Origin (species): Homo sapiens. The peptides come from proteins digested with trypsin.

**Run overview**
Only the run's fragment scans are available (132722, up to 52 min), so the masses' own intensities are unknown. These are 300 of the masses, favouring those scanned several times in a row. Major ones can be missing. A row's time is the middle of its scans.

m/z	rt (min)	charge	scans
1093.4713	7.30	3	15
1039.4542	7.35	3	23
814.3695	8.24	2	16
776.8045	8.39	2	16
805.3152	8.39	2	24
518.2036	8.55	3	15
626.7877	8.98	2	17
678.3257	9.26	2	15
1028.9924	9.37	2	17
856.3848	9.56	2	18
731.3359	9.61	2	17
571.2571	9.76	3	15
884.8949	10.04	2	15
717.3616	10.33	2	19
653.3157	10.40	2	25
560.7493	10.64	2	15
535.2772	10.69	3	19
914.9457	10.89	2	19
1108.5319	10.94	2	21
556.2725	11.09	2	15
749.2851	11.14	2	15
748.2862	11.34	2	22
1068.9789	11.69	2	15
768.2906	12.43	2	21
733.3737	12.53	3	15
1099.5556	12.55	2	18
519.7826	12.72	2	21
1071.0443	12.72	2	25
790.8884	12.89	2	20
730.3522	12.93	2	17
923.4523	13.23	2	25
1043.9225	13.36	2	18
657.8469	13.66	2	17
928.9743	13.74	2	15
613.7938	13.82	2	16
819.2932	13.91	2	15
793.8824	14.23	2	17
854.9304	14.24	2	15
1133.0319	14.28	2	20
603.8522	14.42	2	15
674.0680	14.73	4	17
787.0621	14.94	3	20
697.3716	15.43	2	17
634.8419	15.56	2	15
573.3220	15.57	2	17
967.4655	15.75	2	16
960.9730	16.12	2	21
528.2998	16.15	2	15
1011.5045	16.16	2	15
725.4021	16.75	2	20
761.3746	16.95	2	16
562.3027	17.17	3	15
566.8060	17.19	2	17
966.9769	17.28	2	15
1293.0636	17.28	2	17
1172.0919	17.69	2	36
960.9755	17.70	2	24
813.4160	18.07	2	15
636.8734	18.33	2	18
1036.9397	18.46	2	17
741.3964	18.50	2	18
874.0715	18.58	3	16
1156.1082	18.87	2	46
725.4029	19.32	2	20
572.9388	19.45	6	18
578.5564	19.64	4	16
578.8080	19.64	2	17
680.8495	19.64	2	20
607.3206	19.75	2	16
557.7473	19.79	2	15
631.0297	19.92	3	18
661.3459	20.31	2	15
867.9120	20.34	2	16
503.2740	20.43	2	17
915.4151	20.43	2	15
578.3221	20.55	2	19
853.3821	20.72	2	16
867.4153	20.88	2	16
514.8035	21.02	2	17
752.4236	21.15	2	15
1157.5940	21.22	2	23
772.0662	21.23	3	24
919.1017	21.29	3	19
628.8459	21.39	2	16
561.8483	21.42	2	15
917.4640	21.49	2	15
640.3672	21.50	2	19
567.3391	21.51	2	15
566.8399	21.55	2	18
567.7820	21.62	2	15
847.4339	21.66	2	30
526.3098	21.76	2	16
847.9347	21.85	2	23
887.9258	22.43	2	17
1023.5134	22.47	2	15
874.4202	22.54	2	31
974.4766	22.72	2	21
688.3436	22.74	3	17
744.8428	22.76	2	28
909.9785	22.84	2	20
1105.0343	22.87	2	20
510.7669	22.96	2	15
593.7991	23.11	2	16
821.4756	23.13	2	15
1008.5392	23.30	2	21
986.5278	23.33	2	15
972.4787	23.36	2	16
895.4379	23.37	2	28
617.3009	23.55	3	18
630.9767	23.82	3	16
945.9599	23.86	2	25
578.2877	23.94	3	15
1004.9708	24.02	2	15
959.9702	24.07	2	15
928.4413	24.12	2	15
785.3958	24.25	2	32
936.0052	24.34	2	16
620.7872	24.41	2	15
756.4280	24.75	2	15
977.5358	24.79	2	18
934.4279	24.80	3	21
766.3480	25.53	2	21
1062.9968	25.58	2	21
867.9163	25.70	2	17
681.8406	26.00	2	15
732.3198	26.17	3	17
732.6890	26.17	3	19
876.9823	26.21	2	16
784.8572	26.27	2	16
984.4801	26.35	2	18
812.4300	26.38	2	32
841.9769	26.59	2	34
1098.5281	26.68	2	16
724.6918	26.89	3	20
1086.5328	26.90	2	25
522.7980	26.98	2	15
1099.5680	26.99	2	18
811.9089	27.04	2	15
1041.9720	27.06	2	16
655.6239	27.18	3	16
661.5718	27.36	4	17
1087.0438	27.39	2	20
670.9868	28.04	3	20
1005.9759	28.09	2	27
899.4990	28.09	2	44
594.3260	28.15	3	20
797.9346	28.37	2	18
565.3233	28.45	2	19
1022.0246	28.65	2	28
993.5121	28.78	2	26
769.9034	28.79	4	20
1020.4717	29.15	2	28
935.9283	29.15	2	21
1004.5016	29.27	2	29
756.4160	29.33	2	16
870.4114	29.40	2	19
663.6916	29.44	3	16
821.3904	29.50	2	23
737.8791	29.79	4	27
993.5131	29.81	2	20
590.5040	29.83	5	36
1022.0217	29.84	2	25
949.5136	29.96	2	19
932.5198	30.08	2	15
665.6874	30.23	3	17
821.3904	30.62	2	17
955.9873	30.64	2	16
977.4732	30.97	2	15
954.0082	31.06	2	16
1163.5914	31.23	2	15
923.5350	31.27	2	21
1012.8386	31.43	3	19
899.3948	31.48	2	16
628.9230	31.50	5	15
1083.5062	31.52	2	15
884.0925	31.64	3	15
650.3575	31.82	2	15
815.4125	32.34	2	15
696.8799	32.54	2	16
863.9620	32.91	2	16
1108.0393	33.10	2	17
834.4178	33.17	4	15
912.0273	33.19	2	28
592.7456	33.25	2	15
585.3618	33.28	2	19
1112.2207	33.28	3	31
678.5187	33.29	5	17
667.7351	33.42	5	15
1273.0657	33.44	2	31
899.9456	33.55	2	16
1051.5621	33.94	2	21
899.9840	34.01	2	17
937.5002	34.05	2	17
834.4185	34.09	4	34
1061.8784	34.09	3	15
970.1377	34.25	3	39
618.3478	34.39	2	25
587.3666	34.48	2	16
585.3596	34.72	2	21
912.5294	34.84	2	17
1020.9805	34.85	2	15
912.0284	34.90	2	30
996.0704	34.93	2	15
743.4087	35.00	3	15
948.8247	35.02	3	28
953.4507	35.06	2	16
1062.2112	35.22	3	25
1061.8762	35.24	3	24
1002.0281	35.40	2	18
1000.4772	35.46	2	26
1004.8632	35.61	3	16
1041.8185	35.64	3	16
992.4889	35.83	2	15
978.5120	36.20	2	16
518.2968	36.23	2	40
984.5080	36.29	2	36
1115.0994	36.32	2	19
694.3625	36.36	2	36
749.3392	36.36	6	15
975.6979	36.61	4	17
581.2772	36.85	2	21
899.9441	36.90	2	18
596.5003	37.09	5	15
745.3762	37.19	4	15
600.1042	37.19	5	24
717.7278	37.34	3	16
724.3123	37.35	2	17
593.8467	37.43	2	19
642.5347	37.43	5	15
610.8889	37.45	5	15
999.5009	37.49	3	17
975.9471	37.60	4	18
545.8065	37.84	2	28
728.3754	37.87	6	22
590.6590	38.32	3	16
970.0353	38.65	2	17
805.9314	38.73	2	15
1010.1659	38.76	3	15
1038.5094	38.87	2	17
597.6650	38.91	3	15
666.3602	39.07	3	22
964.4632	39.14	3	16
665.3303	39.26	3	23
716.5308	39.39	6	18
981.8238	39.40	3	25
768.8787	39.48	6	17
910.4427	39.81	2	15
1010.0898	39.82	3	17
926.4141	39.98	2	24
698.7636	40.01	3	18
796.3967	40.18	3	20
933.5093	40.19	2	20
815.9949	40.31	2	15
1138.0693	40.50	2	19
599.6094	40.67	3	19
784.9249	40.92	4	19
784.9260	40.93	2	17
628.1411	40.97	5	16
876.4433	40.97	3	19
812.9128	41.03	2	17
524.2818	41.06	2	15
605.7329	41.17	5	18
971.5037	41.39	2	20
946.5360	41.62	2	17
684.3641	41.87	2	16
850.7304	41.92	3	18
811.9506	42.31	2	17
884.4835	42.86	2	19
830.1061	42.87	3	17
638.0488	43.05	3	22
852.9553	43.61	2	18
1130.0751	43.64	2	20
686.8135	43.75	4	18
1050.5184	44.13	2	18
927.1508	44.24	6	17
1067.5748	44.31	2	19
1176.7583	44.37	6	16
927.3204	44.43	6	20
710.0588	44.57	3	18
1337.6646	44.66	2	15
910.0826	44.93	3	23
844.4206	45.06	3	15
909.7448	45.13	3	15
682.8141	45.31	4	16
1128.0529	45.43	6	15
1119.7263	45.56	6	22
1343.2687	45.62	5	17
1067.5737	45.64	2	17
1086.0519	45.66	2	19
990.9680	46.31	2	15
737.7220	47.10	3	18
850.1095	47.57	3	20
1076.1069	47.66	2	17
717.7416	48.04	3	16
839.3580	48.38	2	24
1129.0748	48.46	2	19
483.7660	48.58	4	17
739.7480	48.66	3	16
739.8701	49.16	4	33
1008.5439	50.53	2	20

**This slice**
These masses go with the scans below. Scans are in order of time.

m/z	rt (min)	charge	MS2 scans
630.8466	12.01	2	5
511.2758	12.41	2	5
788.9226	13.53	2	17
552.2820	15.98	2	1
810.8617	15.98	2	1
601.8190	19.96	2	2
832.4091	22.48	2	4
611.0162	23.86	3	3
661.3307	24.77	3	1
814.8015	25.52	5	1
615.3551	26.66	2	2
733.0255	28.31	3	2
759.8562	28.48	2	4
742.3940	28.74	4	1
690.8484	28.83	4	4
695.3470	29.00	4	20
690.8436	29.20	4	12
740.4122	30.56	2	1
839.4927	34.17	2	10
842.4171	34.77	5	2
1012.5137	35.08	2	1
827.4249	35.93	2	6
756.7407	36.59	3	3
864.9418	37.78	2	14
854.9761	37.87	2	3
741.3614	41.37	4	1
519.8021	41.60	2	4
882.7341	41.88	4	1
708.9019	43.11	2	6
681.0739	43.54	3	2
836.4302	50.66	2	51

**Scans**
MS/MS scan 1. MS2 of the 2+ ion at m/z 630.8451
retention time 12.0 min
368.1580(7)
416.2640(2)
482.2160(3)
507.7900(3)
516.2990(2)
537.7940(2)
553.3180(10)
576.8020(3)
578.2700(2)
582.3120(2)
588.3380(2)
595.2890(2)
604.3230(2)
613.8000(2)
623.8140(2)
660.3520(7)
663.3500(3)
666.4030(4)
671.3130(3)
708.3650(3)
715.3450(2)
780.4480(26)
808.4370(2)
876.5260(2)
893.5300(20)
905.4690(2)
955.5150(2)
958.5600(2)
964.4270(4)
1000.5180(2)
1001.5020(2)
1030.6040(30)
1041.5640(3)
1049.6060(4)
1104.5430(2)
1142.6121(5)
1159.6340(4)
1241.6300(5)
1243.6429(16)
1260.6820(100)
Fragment assignments:
  416.2640 y(3)
  553.3180 y(4)
  666.4030 y(5)
  780.4480 y(6)
  893.5300 y(7)
  1030.6040 y(8)
  1159.6340 y(9)
  368.1580 b(3)
  595.2890 b(5)
  708.3650 b(6)
  1142.6121 y(9)-NH3
  1260.6820 precursor
Best candidate: TEHINIHQLR
Chance of being right: 99%
Alternative assignments: n/a

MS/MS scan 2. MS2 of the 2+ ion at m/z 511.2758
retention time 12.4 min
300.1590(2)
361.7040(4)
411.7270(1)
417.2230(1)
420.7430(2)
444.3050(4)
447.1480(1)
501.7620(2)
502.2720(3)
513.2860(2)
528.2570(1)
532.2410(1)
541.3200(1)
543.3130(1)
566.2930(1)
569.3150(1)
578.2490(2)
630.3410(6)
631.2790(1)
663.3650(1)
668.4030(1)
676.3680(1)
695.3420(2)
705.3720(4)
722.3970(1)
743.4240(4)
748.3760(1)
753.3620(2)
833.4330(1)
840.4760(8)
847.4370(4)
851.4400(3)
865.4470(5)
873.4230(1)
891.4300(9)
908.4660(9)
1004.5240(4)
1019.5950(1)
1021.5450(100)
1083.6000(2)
Fragment assignments:
  444.3050 y(3)
  722.3970 y(5)
  361.7040 y(5)++
  851.4400 y(6)
  908.4660 y(7)
  300.1590 b(3)
  578.2490 b(5)
  847.4370 b(7)
  541.3200 y(4)-H2O
  705.3720 y(5)-NH3
  833.4330 y(6)-H2O
  417.2230 y(6)-H2O++
  891.4300 y(7)-NH3
  502.2720 precursor-H2O++
  1021.5450 precursor
Best candidate: LGEYDLRR
Chance of being right: 99%
Alternative assignments: n/a

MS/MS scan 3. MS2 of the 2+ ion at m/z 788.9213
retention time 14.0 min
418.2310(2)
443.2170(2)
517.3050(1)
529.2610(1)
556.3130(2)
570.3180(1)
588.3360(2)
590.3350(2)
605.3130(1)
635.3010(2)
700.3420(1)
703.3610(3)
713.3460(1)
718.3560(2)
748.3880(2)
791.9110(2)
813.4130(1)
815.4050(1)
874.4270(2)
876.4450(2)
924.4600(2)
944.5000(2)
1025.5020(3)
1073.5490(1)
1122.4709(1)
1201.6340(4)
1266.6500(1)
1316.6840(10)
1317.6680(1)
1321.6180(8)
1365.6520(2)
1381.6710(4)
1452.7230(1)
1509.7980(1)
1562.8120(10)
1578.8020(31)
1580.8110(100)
Fragment assignments:
  418.2310 y(4)
  517.3050 y(5)
  588.3360 y(6)
  813.4130 y(8)-NH3
Best candidate: YVNKEIQNAVN[Deamidated]GVK
Chance of being right: 20%
Alternative assignments: YVN[Deamidated]KEIQNAVNGVK - 10%

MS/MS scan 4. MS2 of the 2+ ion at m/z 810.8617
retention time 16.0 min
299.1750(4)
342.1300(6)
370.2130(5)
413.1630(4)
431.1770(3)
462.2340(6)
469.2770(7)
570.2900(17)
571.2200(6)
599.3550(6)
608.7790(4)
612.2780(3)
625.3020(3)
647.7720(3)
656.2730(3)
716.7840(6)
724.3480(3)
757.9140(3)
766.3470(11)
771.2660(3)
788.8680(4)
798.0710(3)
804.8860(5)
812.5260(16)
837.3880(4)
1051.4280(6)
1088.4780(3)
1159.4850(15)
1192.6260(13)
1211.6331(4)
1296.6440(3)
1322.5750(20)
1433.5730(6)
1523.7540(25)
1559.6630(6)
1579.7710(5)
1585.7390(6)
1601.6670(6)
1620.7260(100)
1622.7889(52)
Fragment assignments:
  570.2900 y(4)
  1159.4850 y(8)
  299.1750 b(2)
  462.2340 b(3)
  625.3020 b(4)
  1051.4280 b(7)
  656.2730 b(9)++
  1433.5730 y(10)-NH3
  647.7720 b(9)-NH3++
Best candidate: [Carbamidomethyl]-IQYYC[Carbamidomethyl]HEPYYK
Chance of being right: 70%
Alternative assignments: n/a

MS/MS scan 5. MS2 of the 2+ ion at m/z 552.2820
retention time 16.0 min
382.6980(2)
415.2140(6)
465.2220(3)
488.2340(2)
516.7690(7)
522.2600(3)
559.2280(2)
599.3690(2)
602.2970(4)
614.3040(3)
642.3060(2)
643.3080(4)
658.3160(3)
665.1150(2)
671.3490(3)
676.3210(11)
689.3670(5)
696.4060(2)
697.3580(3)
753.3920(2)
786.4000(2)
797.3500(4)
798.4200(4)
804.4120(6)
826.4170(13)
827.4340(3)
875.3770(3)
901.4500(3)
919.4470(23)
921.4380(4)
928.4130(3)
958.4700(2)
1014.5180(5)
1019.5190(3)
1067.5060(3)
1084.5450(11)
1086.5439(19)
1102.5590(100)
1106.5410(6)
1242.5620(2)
Fragment assignments:
  415.2140 y(3)
  676.3210 y(5)
  804.4120 y(6)
  919.4470 y(7)
  516.7690 y(8)++
  689.3670 b(6)
  826.4170 b(7)
  901.4500 y(7)-H2O
  1014.5180 y(8)-H2O
  671.3490 b(6)-H2O
Best candidate: ALDKNFHMK
Chance of being right: 90%
Alternative assignments: n/a

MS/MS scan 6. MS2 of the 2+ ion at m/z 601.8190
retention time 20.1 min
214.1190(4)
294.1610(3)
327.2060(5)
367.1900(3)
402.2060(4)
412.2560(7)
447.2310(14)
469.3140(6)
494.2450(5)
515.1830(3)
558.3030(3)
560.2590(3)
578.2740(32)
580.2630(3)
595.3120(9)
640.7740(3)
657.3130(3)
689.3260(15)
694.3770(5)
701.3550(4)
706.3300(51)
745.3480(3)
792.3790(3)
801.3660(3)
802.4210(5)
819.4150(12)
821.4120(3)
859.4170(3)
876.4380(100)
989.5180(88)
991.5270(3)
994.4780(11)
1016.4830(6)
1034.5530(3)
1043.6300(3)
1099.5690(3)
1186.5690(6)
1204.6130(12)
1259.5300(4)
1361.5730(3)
Fragment assignments:
  447.2310 y(4)
  578.2740 y(5)
  706.3300 y(6)
  819.4150 y(7)
  876.4380 y(8)
  989.5180 y(9)
  214.1190 b(2)
  327.2060 b(3)
  560.2590 y(5)-H2O
  859.4170 y(8)-NH3
  412.2560 internal-IGLQ
Best candidate: NVIGLQMGTNR
Chance of being right: 99%
Alternative assignments: n/a

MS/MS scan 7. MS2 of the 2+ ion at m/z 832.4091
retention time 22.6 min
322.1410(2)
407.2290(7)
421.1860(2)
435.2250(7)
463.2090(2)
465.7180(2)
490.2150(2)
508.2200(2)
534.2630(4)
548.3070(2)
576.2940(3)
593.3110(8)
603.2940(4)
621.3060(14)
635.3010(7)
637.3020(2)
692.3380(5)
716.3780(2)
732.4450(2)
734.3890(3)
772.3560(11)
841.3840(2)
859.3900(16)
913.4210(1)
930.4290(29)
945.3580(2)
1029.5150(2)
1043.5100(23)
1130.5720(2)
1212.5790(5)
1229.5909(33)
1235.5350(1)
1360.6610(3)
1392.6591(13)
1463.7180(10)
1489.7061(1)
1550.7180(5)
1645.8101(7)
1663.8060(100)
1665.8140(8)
Fragment assignments:
  635.3010 y(5)
  772.3560 y(6)
  859.3900 y(7)
  930.4290 y(8)
  465.7180 y(8)++
  1043.5100 y(9)
  1229.5909 y(10)
  1392.6591 y(11)
  1463.7180 y(12)
  1550.7180 y(13)
  435.2250 b(4)
  621.3060 b(5)
  734.3890 b(6)
  1029.5150 b(9)
  1130.5720 b(10)
  1360.6610 b(12)
  1489.7061 b(13)
  841.3840 y(7)-H2O
  1212.5790 y(10)-NH3
  603.2940 b(5)-H2O
  716.3780 b(6)-H2O
  407.2290 a(4)
  593.3110 a(5)
  1663.8060 precursor
  322.1410 internal-SAY
  421.1860 internal-AYW
  508.2200 internal-SAYW
Best candidate: LSAYWIASHTTEER
Chance of being right: 99%
Alternative assignments: n/a

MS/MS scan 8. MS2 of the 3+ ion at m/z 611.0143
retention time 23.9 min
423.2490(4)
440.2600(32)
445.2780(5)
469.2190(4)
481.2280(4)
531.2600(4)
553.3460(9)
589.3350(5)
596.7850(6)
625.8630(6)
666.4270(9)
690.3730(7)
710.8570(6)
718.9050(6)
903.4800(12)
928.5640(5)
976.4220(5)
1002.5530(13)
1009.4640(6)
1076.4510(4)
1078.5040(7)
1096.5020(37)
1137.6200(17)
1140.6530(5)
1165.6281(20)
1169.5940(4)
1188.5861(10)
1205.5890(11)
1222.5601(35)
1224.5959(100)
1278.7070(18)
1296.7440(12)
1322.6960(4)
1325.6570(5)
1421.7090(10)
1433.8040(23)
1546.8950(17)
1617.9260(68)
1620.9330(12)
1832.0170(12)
Fragment assignments:
  440.2600 y(4)
  553.3460 y(5)
  666.4270 y(6)
  928.5640 y(8)
  1140.6530 y(10)
  1296.7440 y(11)
  1433.8040 y(12)
  1546.8950 y(13)
  1617.9260 y(14)
  903.4800 b(8)
  1002.5530 b(9)
  1165.6281 b(10)
  1278.7070 b(11)
  1137.6200 a(10)
Best candidate: [Carbamidomethyl]-GVALHRPDVYLLPPAR
Chance of being right: 45%
Alternative assignments: GVALH[Carbamidomethyl]RPDVYLLPPAR - 15%

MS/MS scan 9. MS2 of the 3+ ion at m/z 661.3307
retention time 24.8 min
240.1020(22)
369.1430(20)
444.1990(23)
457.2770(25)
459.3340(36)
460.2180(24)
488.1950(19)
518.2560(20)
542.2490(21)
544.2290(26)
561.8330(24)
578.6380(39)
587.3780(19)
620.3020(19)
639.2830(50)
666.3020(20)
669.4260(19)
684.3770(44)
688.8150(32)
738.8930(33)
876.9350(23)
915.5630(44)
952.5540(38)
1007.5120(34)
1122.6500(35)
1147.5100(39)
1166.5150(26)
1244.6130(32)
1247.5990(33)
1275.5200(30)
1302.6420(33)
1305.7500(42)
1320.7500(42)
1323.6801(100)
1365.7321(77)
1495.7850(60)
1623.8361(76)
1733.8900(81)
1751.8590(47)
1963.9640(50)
Fragment assignments:
  587.3780 y(5)
  952.5540 y(8)
  1122.6500 y(10)
  561.8330 y(10)++
  1365.7321 y(13)
  1623.8361 y(15)
  1751.8590 y(16)
  488.1950 b(4)
  669.4260 y(6)-NH3
  738.8930 y(14)-H2O++
  1733.8900 y(16)-H2O
Best candidate: TEQEEGGEAVHEVEVVIK
Chance of being right: 90%
Alternative assignments: n/a

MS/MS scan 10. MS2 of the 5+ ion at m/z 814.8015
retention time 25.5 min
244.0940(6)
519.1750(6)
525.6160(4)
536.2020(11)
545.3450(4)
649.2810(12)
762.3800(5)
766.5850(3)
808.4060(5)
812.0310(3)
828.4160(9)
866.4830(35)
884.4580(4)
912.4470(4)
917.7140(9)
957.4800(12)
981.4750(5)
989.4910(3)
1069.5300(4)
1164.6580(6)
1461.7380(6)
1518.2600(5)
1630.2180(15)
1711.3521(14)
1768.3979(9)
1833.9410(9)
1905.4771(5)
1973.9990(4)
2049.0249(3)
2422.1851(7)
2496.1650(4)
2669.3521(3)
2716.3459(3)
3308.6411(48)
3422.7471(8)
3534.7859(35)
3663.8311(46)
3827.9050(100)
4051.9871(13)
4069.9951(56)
Fragment assignments:
  545.3450 y(5)
  866.4830 y(8)
  1164.6580 y(11)
  525.6160 y(14)+++
  1518.2600 y(26)++
  3308.6411 y(28)
  1711.3521 y(29)++
  3534.7859 y(30)
  3663.8311 y(31)
  244.0940 b(2)
  536.2020 b(4)
  649.2810 b(5)
  762.3800 b(6)
  2496.1650 b(20)
  1905.4771 y(32)-NH3++
  519.1750 b(4)-NH3
  4069.9951 precursor
Best candidate: DQYELLC[Carbamidomethyl]LDNTRKPVDEYKDC[Carbamidomethyl]HLAQVPSHTVVAR
Chance of being right: 90%
Alternative assignments: n/a

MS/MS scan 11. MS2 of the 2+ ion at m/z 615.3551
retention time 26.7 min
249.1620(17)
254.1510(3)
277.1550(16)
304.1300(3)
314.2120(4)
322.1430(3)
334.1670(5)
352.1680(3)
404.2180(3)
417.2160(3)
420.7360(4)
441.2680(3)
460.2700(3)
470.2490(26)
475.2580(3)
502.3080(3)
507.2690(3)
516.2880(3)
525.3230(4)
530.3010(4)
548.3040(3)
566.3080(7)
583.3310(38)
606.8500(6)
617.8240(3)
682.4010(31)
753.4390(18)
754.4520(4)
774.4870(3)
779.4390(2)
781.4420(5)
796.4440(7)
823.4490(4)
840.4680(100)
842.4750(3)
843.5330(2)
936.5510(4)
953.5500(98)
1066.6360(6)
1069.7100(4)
Fragment assignments:
  470.2490 y(4)
  583.3310 y(5)
  682.4010 y(6)
  753.4390 y(7)
  840.4680 y(8)
  420.7360 y(8)++
  953.5500 y(9)
  1066.6360 y(10)
  277.1550 b(2)
  548.3040 b(5)
  352.1680 y(3)-NH3
  566.3080 y(5)-NH3
  823.4490 y(8)-NH3
  530.3010 b(5)-H2O
  249.1620 a(2)
  606.8500 precursor-NH3++
Best candidate: YLLSAVLTGHR
Chance of being right: 99%
Alternative assignments: n/a

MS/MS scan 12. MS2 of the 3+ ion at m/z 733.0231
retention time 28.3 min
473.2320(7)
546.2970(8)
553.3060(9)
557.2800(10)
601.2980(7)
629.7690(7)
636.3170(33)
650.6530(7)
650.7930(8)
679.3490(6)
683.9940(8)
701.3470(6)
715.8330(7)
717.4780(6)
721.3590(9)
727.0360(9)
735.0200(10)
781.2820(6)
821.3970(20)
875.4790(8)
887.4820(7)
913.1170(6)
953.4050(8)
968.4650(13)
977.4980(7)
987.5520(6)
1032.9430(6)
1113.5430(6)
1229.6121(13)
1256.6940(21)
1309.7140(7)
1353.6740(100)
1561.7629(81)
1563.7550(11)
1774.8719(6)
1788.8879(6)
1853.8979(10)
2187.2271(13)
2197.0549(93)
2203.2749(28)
Fragment assignments:
  557.2800 y(5)
  821.3970 y(7)
  968.4650 y(8)
  1561.7629 y(13)
  1788.8879 y(15)
  636.3170 b(5)
  1229.6121 b(10)
  727.0360 precursor-H2O+++
  2197.0549 precursor
Best candidate: FTC[Carbamidomethyl]KVPGLYYFTYHASSR
Chance of being right: 90%
Alternative assignments: n/a

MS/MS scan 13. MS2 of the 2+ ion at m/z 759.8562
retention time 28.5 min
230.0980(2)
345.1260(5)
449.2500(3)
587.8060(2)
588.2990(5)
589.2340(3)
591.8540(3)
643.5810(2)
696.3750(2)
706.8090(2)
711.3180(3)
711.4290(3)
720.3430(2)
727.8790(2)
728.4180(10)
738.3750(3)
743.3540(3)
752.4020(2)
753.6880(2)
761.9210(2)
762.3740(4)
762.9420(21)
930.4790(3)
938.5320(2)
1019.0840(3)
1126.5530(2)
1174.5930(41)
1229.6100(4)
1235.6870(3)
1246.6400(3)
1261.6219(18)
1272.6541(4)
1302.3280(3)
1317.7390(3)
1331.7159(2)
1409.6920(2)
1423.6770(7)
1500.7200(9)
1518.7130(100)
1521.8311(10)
Fragment assignments:
  728.4180 y(5)
  930.4790 y(7)
  1174.5930 y(9)
  587.8060 y(9)++
  1261.6219 y(10)
  711.3180 y(11)++
  345.1260 b(3)
  589.2340 b(5)
  449.2500 y(3)-NH3
  230.0980 a(2)
  1518.7130 precursor
Best candidate: PC[Carbamidomethyl]SPFSDYVYKR
Chance of being right: 70%
Alternative assignments: n/a

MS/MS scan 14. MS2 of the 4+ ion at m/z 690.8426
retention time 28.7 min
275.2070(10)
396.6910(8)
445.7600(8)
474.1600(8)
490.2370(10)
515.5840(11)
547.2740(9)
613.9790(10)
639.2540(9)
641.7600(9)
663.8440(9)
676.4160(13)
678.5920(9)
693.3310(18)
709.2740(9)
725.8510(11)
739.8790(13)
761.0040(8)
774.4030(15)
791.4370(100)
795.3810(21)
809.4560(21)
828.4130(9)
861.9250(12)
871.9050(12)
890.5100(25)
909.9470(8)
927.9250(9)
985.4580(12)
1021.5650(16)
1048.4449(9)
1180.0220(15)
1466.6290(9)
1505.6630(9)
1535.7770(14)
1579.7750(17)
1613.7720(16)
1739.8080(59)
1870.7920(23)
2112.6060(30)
Fragment assignments:
  275.2070 y(2)
  739.8790 y(12)++
  1579.7750 y(13)
  1739.8080 y(14)
  985.4580 y(16)++
  676.4160 b(6)
  791.4370 b(7)
  890.5100 b(8)
  445.7600 b(8)++
  1021.5650 b(9)
  774.4030 b(7)-NH3
Best candidate: LVRPE[Dehydrated]VDVMC[Carbamidomethyl]TAFHDNEETFLKK
Chance of being right: 35%
Alternative assignments: n/a

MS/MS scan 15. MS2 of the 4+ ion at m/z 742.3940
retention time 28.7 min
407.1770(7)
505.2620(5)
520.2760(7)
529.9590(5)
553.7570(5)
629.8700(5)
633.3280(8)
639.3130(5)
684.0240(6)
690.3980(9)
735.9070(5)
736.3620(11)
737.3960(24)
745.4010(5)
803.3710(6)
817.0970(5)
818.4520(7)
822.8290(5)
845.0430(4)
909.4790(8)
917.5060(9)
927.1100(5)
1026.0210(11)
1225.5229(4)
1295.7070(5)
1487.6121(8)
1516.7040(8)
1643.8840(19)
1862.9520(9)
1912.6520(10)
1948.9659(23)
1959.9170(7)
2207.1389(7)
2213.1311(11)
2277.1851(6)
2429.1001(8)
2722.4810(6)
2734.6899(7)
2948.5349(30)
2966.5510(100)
Fragment assignments:
  690.3980 y(6)
  737.3960 y(13)++
  1643.8840 y(15)
  1948.9659 y(17)
  684.0240 y(18)+++
  520.2760 b(4)
  818.4520 b(7)
  917.5060 b(8)
  2277.1851 b(20)
  2966.5510 precursor
Best candidate: DKYILQGVTSW[Dioxidation]GLGC[Carbamidomethyl]ARPNKPGVYVR
Chance of being right: 40%
Alternative assignments: n/a

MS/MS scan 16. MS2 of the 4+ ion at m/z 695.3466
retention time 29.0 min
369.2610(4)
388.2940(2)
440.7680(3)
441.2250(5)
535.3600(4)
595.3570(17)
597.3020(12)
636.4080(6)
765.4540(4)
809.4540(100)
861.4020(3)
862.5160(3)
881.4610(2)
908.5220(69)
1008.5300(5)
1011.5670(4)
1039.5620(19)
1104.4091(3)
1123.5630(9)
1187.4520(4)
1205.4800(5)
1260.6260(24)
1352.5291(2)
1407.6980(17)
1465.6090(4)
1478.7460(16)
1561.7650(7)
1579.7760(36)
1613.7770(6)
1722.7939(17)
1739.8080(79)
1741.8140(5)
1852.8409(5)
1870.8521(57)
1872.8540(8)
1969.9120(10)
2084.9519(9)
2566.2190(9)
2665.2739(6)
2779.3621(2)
Fragment assignments:
  388.2940 y(3)
  535.3600 y(4)
  636.4080 y(5)
  765.4540 y(6)
  1008.5300 y(8)
  1123.5630 y(9)
  1260.6260 y(10)
  1407.6980 y(11)
  1478.7460 y(12)
  1579.7760 y(13)
  1739.8080 y(14)
  1870.8521 y(15)
  1969.9120 y(16)
  2084.9519 y(17)
  2566.2190 y(21)
  2665.2739 y(22)
  369.2610 b(3)
  595.3570 b(5)
  809.4540 b(7)
  908.5220 b(8)
  1039.5620 b(9)
  1561.7650 y(13)-H2O
  1722.7939 y(14)-NH3
  861.4020 y(14)-H2O++
  1852.8409 y(15)-H2O
  1011.5670 a(9)
Best candidate: LVRPEVDVMC[Carbamidomethyl]TAFHDNEETFLKK
Chance of being right: 99%
Alternative assignments: n/a

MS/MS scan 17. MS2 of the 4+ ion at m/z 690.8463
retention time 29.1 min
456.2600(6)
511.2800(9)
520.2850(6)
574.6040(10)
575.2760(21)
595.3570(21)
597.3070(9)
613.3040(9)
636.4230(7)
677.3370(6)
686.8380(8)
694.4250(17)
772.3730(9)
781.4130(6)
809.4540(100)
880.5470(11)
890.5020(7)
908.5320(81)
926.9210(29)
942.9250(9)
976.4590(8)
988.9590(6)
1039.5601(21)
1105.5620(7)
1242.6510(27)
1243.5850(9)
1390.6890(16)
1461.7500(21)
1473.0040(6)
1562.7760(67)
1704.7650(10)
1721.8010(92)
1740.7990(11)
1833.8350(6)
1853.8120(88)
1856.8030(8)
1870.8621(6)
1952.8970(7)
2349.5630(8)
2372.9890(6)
Fragment assignments:
  1721.8010 y(14)
  574.6040 y(14)+++
  926.9210 y(15)++
  976.4590 y(16)++
  595.3570 b(5)
  694.4250 b(6)
  809.4540 b(7)
  1039.5601 b(9)
  520.2850 b(9)++
  677.3370 b(12)++
  1243.5850 b(21)++
  1105.5620 y(9)-H2O
  1704.7650 y(14)-NH3
  890.5020 b(8)-H2O
  511.2800 b(9)-H2O++
Best candidate: LVRPEVDVMC[Carbamidomethyl]T[Dehydrated]AFHDNEETFLKK
Chance of being right: 10%
Alternative assignments: LVRPEVDVMC[Carbamidomethyl]TAFHDNEET[Dehydrated]FLKK - 10%; LVRPEVDVMC[Carbamidomethyl]TAFHD[Dehydrated]NEETFLKK - 5%; LVRPEVDVMC[Carbamidomethyl]TAFHDNE[Dehydrated]ETFLKK - 5%

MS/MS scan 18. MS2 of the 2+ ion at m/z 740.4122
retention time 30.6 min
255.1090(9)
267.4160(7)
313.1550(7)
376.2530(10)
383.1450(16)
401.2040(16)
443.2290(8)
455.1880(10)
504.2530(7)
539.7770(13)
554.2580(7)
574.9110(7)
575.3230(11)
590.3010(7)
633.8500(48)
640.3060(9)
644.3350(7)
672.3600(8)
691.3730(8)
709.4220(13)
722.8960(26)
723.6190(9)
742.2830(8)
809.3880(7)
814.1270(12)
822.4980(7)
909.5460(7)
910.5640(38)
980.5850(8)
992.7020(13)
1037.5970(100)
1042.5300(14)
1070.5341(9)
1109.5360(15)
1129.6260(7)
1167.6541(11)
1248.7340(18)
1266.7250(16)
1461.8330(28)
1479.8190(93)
Fragment assignments:
  376.2530 y(3)
  709.4220 y(6)
  822.4980 y(7)
  909.5460 y(8)
  980.5850 y(9)
  1037.5970 y(10)
  1266.7250 y(12)
  633.8500 y(12)++
  443.2290 b(4)
  554.2580 b(6)-NH3
  640.3060 b(7)-H2O
  1479.8190 precursor
Best candidate: VNTQGASLFSVTKK
Chance of being right: 99%
Alternative assignments: n/a

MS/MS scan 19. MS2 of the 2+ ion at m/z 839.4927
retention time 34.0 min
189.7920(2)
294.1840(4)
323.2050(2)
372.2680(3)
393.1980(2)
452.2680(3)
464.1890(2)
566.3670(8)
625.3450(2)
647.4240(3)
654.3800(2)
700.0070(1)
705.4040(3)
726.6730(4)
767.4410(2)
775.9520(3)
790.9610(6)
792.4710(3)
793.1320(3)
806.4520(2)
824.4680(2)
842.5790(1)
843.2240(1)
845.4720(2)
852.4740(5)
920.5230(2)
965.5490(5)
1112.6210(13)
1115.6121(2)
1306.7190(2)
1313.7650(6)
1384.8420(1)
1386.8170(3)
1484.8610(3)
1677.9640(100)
Fragment assignments:
  566.3670 y(5)
  1313.7650 y(12)
  790.9610 y(15)++
  294.1840 b(3)
  705.4040 b(8)
  852.4740 b(9)
  965.5490 b(10)
  1112.6210 b(11)
  1306.7190 b(13)
  824.4680 a(9)
Best candidate: PPVAGPSVFLFPPKPK
Chance of being right: 99%
Alternative assignments: n/a

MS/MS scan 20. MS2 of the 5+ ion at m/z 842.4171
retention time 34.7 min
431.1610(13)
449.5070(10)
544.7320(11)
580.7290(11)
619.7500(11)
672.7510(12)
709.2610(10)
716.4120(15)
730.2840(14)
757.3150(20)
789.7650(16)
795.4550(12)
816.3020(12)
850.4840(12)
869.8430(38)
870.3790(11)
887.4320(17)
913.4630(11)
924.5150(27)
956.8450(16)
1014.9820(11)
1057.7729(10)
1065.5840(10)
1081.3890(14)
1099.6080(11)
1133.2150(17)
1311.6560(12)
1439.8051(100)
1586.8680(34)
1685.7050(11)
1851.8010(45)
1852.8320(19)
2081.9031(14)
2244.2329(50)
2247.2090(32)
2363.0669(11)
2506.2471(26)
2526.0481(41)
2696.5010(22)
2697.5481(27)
Fragment assignments:
  1439.8051 y(12)
  1586.8680 y(13)
  850.4840 y(14)++
  1065.5840 y(18)++
  2244.2329 y(20)
  2696.5010 y(24)
  672.7510 b(11)++
  869.8430 b(15)++
  1851.8010 b(16)
  1099.6080 y(9)-H2O
Best candidate: SC[Carbamidomethyl]DKTHTC[Carbamidomethyl]PPC[Carbamidomethyl]PAPELLGGPSVFLFPPKPK[Carbamidomethyl]DTLMISR
Chance of being right: 15%
Alternative assignments: SC[Carbamidomethyl]DKTHTC[Carbamidomethyl]PPC[Carbamidomethyl]PAPELLGGPSVFLFPPKPKDTLM[Carbamidomethyl]ISR - 10%; SC[Carbamidomethyl]DKTHTC[Carbamidomethyl]PPC[Carbamidomethyl]PAPELLGGPSVFLFPPKPKD[Carbamidomethyl]TLMISR - 5%; SC[Carbamidomethyl]DKTHTC[Carbamidomethyl]PPC[Carbamidomethyl]PAPELLGGPSVFLFPPK[Carbamidomethyl]PKDTLMISR - 5%

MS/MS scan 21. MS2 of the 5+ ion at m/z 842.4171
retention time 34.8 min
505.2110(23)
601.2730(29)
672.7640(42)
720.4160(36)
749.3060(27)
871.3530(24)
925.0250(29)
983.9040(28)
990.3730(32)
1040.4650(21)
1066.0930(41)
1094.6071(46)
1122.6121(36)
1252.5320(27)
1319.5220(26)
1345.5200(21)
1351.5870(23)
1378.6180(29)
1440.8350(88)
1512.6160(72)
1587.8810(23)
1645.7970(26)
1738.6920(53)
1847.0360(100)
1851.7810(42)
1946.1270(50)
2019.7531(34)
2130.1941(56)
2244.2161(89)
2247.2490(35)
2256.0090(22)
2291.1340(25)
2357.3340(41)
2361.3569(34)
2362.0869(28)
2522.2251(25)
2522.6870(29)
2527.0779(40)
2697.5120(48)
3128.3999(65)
Fragment assignments:
  720.4160 y(12)++
  1847.0360 y(15)
  1946.1270 y(16)
  2130.1941 y(18)
  2244.2161 y(20)
  1122.6121 y(20)++
  2357.3340 y(21)
  990.3730 b(8)
  672.7640 b(11)++
  1512.6160 b(13)
  1738.6920 b(15)
  1851.7810 b(16)
  2362.0869 b(22)
  505.2110 internal-C[Carbamidomethyl]DKT
Best candidate: SC[Carbamidomethyl]DKTHTC[Carbamidomethyl]PPC[Carbamidomethyl]PAPELLGGPSVFLFPPKPKDTLM[Carbamidomethyl]ISR
Chance of being right: 15%
Alternative assignments: SC[Carbamidomethyl]DKTHTC[Carbamidomethyl]PPC[Carbamidomethyl]PAPELLGGPSVFLFPPKPK[Carbamidomethyl]DTLMISR - 5%; SC[Carbamidomethyl]DKTHTC[Carbamidomethyl]PPC[Carbamidomethyl]PAPELLGGPSVFLFPPK[Carbamidomethyl]PKDTLMISR - 5%

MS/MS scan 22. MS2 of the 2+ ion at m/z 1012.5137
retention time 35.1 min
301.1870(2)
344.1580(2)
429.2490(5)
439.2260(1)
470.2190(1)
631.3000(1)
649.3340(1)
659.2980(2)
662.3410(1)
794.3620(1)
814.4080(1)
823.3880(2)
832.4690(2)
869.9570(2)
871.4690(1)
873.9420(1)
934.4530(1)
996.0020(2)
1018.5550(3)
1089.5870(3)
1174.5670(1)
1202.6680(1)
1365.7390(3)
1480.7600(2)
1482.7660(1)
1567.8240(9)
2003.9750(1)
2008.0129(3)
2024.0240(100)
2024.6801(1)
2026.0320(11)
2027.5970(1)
Fragment assignments:
  301.1870 y(3)
  832.4690 y(7)
  1018.5550 y(8)
  1089.5870 y(9)
  1202.6680 y(10)
  1365.7390 y(11)
  1480.7600 y(12)
  344.1580 b(4)
  659.2980 b(7)
  439.2260 b(5)-H2O
  1174.5670 b(11)-H2O
  2024.0240 precursor
Best candidate: ASQGISN[Deamidated]YLAWFQQKPGK
Chance of being right: 90%
Alternative assignments: n/a

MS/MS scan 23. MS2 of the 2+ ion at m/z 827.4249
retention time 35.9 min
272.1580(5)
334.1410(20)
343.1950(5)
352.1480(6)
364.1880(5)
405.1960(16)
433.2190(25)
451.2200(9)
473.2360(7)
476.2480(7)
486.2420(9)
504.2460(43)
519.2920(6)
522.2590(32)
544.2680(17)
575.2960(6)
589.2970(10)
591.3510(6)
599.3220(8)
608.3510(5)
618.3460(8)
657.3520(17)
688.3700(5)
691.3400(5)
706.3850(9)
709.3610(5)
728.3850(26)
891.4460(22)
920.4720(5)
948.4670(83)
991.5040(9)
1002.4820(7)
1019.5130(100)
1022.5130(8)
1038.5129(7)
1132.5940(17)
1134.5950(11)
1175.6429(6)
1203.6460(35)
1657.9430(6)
Fragment assignments: no ion series assigned
Best candidate: no confident match

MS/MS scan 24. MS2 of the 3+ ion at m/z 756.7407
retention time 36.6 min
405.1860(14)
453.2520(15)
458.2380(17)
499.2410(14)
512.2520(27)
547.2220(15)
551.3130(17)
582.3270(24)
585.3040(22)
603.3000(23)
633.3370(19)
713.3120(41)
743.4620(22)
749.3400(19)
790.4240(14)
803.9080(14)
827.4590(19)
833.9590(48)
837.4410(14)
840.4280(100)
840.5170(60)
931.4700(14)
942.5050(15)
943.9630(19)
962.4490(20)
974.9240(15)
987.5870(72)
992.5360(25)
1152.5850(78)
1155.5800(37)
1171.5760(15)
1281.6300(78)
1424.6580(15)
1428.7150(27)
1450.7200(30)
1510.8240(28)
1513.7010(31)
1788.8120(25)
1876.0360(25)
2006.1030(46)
Fragment assignments:
  743.4620 y(6)
  840.5170 y(7)
  987.5870 y(8)
  833.9590 y(14)++
  1152.5850 b(10)
  1281.6300 b(11)
  1428.7150 b(12)
  1876.0360 y(16)-H2O
Best candidate: C[Carbamidomethyl]TIQVTHLAQEFPEIIIQK
Chance of being right: 90%
Alternative assignments: n/a

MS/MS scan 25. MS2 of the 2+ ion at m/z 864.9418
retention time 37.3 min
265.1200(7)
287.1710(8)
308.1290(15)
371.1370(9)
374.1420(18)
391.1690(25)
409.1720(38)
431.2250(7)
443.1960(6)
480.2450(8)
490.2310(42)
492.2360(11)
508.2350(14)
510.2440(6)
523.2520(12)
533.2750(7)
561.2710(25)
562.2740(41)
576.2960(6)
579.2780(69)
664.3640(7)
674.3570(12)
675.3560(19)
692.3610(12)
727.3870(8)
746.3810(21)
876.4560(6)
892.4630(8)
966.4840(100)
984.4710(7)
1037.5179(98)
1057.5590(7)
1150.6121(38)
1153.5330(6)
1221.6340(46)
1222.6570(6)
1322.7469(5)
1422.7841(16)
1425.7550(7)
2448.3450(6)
Fragment assignments:
  562.2740 y(5)
  675.3560 y(6)
  966.4840 y(9)
  1037.5179 y(10)
  1150.6121 y(11)
  1221.6340 y(12)
  308.1290 b(2)
  409.1720 b(3)
  508.2350 b(4)
  579.2780 b(5)
  692.3610 b(6)
  391.1690 b(3)-H2O
  490.2310 b(4)-H2O
  561.2710 b(5)-H2O
  674.3570 b(6)-H2O
  480.2450 a(4)
  664.3640 a(6)
  265.1200 internal-YT
Best candidate: [Carbamidomethyl]-SYTVAIAGYALAQMGR
Chance of being right: 65%
Alternative assignments: n/a

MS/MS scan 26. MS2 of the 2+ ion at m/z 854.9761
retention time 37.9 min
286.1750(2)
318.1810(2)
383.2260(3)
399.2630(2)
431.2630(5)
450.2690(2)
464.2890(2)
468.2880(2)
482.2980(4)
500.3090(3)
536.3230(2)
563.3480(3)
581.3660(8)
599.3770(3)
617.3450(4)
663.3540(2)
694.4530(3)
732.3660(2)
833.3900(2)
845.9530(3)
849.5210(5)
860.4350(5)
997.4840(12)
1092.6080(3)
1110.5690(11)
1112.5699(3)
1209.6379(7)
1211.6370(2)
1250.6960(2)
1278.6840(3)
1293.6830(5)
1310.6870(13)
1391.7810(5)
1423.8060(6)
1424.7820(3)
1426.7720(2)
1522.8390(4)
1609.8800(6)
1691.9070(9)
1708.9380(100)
Fragment assignments:
  318.1810 y(3)
  431.2630 y(4)
  617.3450 y(5)
  732.3660 y(6)
  860.4350 y(7)
  997.4840 y(8)
  1110.5690 y(9)
  1209.6379 y(10)
  1310.6870 y(11)
  1522.8390 y(13)
  1609.8800 y(14)
  286.1750 b(3)
  399.2630 b(4)
  500.3090 b(5)
  599.3770 b(6)
  849.5210 b(8)
  1092.6080 b(10)
  1278.6840 b(11)
  1391.7810 b(12)
  482.2980 b(5)-H2O
  581.3660 b(6)-H2O
  694.4530 b(7)-H2O
  1250.6960 a(11)
  1708.9380 precursor
Best candidate: VSVLTVLHQDWLNGK
Chance of being right: 99%
Alternative assignments: n/a

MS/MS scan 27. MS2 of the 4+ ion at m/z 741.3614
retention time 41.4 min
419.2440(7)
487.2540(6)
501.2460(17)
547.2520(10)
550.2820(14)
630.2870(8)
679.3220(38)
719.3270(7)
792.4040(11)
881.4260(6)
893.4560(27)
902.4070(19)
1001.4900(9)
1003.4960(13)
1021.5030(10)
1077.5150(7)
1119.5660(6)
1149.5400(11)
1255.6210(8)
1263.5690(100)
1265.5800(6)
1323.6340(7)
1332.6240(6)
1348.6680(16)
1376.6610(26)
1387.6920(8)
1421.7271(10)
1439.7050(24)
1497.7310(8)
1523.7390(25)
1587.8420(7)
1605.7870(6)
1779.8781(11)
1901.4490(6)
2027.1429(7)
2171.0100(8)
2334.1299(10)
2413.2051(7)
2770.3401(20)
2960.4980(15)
Fragment assignments:
  419.2440 y(3)
  550.2820 y(4)
  679.3220 y(5)
  792.4040 y(6)
  893.4560 y(7)
  1021.5030 y(8)
  1439.7050 y(12)
  902.4070 b(8)
  1001.4900 b(9)
  501.2460 b(9)++
  1263.5690 b(11)
  1376.6610 b(12)
  1523.7390 b(13)
  2171.0100 b(19)
  1003.4960 y(8)-H2O
  881.4260 b(16)-NH3++
  1077.5150 b(19)-NH3++
  2770.3401 b(24)-H2O
  1348.6680 a(12)
  547.2520 internal-PGTYQ
Best candidate: HRGVYSSDVFDIFPGTYQTLEMFPR
Chance of being right: 90%
Alternative assignments: n/a

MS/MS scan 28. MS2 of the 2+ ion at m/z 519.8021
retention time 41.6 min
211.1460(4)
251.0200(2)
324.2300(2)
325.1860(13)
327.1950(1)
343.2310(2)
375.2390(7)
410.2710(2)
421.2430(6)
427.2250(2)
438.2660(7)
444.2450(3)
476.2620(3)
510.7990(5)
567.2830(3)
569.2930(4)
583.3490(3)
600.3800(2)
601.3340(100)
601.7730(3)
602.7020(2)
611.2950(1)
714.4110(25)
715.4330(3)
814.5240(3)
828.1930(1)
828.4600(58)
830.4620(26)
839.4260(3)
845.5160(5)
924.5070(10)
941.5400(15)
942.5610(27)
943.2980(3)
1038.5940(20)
Fragment assignments:
  375.2390 y(3)
  601.3340 y(5)
  714.4110 y(6)
  828.4600 y(7)
  941.5400 y(8)
  211.1460 b(2)
  325.1860 b(3)
  438.2660 b(4)
  924.5070 y(8)-NH3
  421.2430 b(4)-NH3
  510.7990 precursor-H2O++
  1038.5940 precursor
Best candidate: PLNLPESLR
Chance of being right: 99%
Alternative assignments: n/a

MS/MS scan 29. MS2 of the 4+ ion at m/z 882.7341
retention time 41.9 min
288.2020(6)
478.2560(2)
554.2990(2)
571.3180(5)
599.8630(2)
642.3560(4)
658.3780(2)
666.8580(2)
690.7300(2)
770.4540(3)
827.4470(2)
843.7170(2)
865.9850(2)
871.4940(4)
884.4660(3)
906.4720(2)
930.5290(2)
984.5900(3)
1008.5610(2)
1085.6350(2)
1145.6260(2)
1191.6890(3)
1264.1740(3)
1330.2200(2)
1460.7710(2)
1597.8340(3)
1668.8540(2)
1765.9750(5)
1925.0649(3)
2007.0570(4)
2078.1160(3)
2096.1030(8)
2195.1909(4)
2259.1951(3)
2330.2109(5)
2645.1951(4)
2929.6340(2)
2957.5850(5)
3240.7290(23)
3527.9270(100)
Fragment assignments:
  288.2020 y(2)
  571.3180 y(5)
  642.3560 y(6)
  770.4540 y(7)
  871.4940 y(8)
  984.5900 y(9)
  1085.6350 y(10)
  599.8630 y(11)++
  930.5290 y(18)++
  666.8580 b(14)++
  1460.7710 b(16)
  1597.8340 b(17)
  1668.8540 b(18)
  2096.1030 b(23)
  2259.1951 b(24)
  2330.2109 b(25)
  2957.5850 b(31)
  3240.7290 b(34)
  554.2990 y(5)-NH3
  2007.0570 b(22)-H2O
  2078.1160 b(23)-H2O
  1264.1740 b(27)-NH3++
  3527.9270 precursor
Best candidate: ASSFLGEKASAGLLGAHAAAITAYALTLTKAPADLR
Chance of being right: 90%
Alternative assignments: n/a

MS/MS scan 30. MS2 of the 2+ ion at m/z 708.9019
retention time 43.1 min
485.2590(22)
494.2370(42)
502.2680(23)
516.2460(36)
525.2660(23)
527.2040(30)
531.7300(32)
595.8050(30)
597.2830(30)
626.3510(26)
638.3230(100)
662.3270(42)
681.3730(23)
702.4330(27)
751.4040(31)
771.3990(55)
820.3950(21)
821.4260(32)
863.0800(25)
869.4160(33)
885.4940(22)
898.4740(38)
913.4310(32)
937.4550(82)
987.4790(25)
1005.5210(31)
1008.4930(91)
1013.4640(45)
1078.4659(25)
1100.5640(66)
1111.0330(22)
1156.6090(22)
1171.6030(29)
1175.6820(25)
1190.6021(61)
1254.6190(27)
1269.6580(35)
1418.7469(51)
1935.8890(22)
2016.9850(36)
Fragment assignments: no ion series assigned
Best candidate: not identified

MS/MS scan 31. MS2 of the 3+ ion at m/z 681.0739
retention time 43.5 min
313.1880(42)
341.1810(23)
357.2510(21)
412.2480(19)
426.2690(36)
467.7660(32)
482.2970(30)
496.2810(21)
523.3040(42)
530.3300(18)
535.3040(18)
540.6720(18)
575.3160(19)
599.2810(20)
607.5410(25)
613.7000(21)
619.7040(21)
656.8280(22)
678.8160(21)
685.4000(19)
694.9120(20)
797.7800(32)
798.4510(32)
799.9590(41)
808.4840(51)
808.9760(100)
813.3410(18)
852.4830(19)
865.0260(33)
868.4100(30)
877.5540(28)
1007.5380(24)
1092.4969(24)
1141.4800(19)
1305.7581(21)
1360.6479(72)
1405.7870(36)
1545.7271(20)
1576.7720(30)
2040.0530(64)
Fragment assignments: no ion series assigned
Best candidate: no confident match

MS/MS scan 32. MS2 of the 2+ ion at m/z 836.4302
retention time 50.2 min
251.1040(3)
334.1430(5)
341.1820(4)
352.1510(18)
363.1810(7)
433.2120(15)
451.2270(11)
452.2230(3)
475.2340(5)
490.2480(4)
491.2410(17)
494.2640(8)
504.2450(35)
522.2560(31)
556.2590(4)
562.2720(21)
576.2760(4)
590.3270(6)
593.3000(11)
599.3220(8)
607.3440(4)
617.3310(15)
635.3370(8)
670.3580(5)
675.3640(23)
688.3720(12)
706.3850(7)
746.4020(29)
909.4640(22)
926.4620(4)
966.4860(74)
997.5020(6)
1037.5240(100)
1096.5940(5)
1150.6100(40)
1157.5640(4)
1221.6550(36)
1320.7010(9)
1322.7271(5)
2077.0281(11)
Fragment assignments:
  363.1810 y(3)
  491.2410 y(4)
  562.2720 y(5)
  675.3640 y(6)
  746.4020 y(7)
  909.4640 y(8)
  966.4860 y(9)
  1037.5240 y(10)
  1150.6100 y(11)
  1221.6550 y(12)
  1320.7010 y(13)
  251.1040 b(2)
  352.1510 b(3)
  451.2270 b(4)
  522.2560 b(5)
  635.3370 b(6)
  706.3850 b(7)
  926.4620 b(9)
  997.5020 b(10)
  475.2340 y(9)-NH3++
  334.1430 b(3)-H2O
  433.2120 b(4)-H2O
  504.2450 b(5)-H2O
  617.3310 b(6)-H2O
  688.3720 b(7)-H2O
  494.2640 a(5)
  607.3440 a(6)
Best candidate: SYTVAIAGYALAQMGR
Chance of being right: 99%
Alternative assignments: n/a

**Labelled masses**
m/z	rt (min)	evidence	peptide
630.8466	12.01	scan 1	TEHINIHQLR
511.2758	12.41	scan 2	LGEYDLRR
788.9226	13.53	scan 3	YVNKEIQNAVN[Deamidated]GVK (only a guess)
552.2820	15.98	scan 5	ALDKNFHMK
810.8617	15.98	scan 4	[Carbamidomethyl]-IQYYC[Carbamidomethyl]HEPYYK (uncertain)
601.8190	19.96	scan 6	NVIGLQMGTNR
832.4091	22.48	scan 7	LSAYWIASHTTEER
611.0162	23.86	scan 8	[Carbamidomethyl]-GVALHRPDVYLLPPAR (only a guess)
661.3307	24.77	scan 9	TEQEEGGEAVHEVEVVIK
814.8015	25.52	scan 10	DQYELLC[Carbamidomethyl]LDNTRKPVDEYKDC[Carbamidomethyl]HLAQVPSHTVVAR
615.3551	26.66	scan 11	YLLSAVLTGHR
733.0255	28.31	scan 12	FTC[Carbamidomethyl]KVPGLYYFTYHASSR
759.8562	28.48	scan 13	PC[Carbamidomethyl]SPFSDYVYKR (uncertain)
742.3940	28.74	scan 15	DKYILQGVTSW[Dioxidation]GLGC[Carbamidomethyl]ARPNKPGVYVR (only a guess)
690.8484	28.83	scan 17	LVRPEVDVMC[Carbamidomethyl]T[Dehydrated]AFHDNEETFLKK (only a guess)
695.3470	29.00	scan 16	LVRPEVDVMC[Carbamidomethyl]TAFHDNEETFLKK
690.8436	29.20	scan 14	LVRPE[Dehydrated]VDVMC[Carbamidomethyl]TAFHDNEETFLKK (only a guess)
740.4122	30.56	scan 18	VNTQGASLFSVTKK
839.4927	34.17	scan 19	PPVAGPSVFLFPPKPK
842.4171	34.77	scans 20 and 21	SC[Carbamidomethyl]DKTHTC[Carbamidomethyl]PPC[Carbamidomethyl]PAPELLGGPSVFLFPPKPKDTLM[Carbamidomethyl]ISR (only a guess)
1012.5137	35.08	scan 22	ASQGISN[Deamidated]YLAWFQQKPGK
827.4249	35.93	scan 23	unknown
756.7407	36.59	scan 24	C[Carbamidomethyl]TIQVTHLAQEFPEIIIQK
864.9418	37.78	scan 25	[Carbamidomethyl]-SYTVAIAGYALAQMGR (uncertain)
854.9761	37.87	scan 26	VSVLTVLHQDWLNGK
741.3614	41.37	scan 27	HRGVYSSDVFDIFPGTYQTLEMFPR
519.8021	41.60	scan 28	PLNLPESLR
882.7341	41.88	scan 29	ASSFLGEKASAGLLGAHAAAITAYALTLTKAPADLR
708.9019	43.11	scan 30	unknown
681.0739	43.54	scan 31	unknown
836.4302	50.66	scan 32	SYTVAIAGYALAQMGR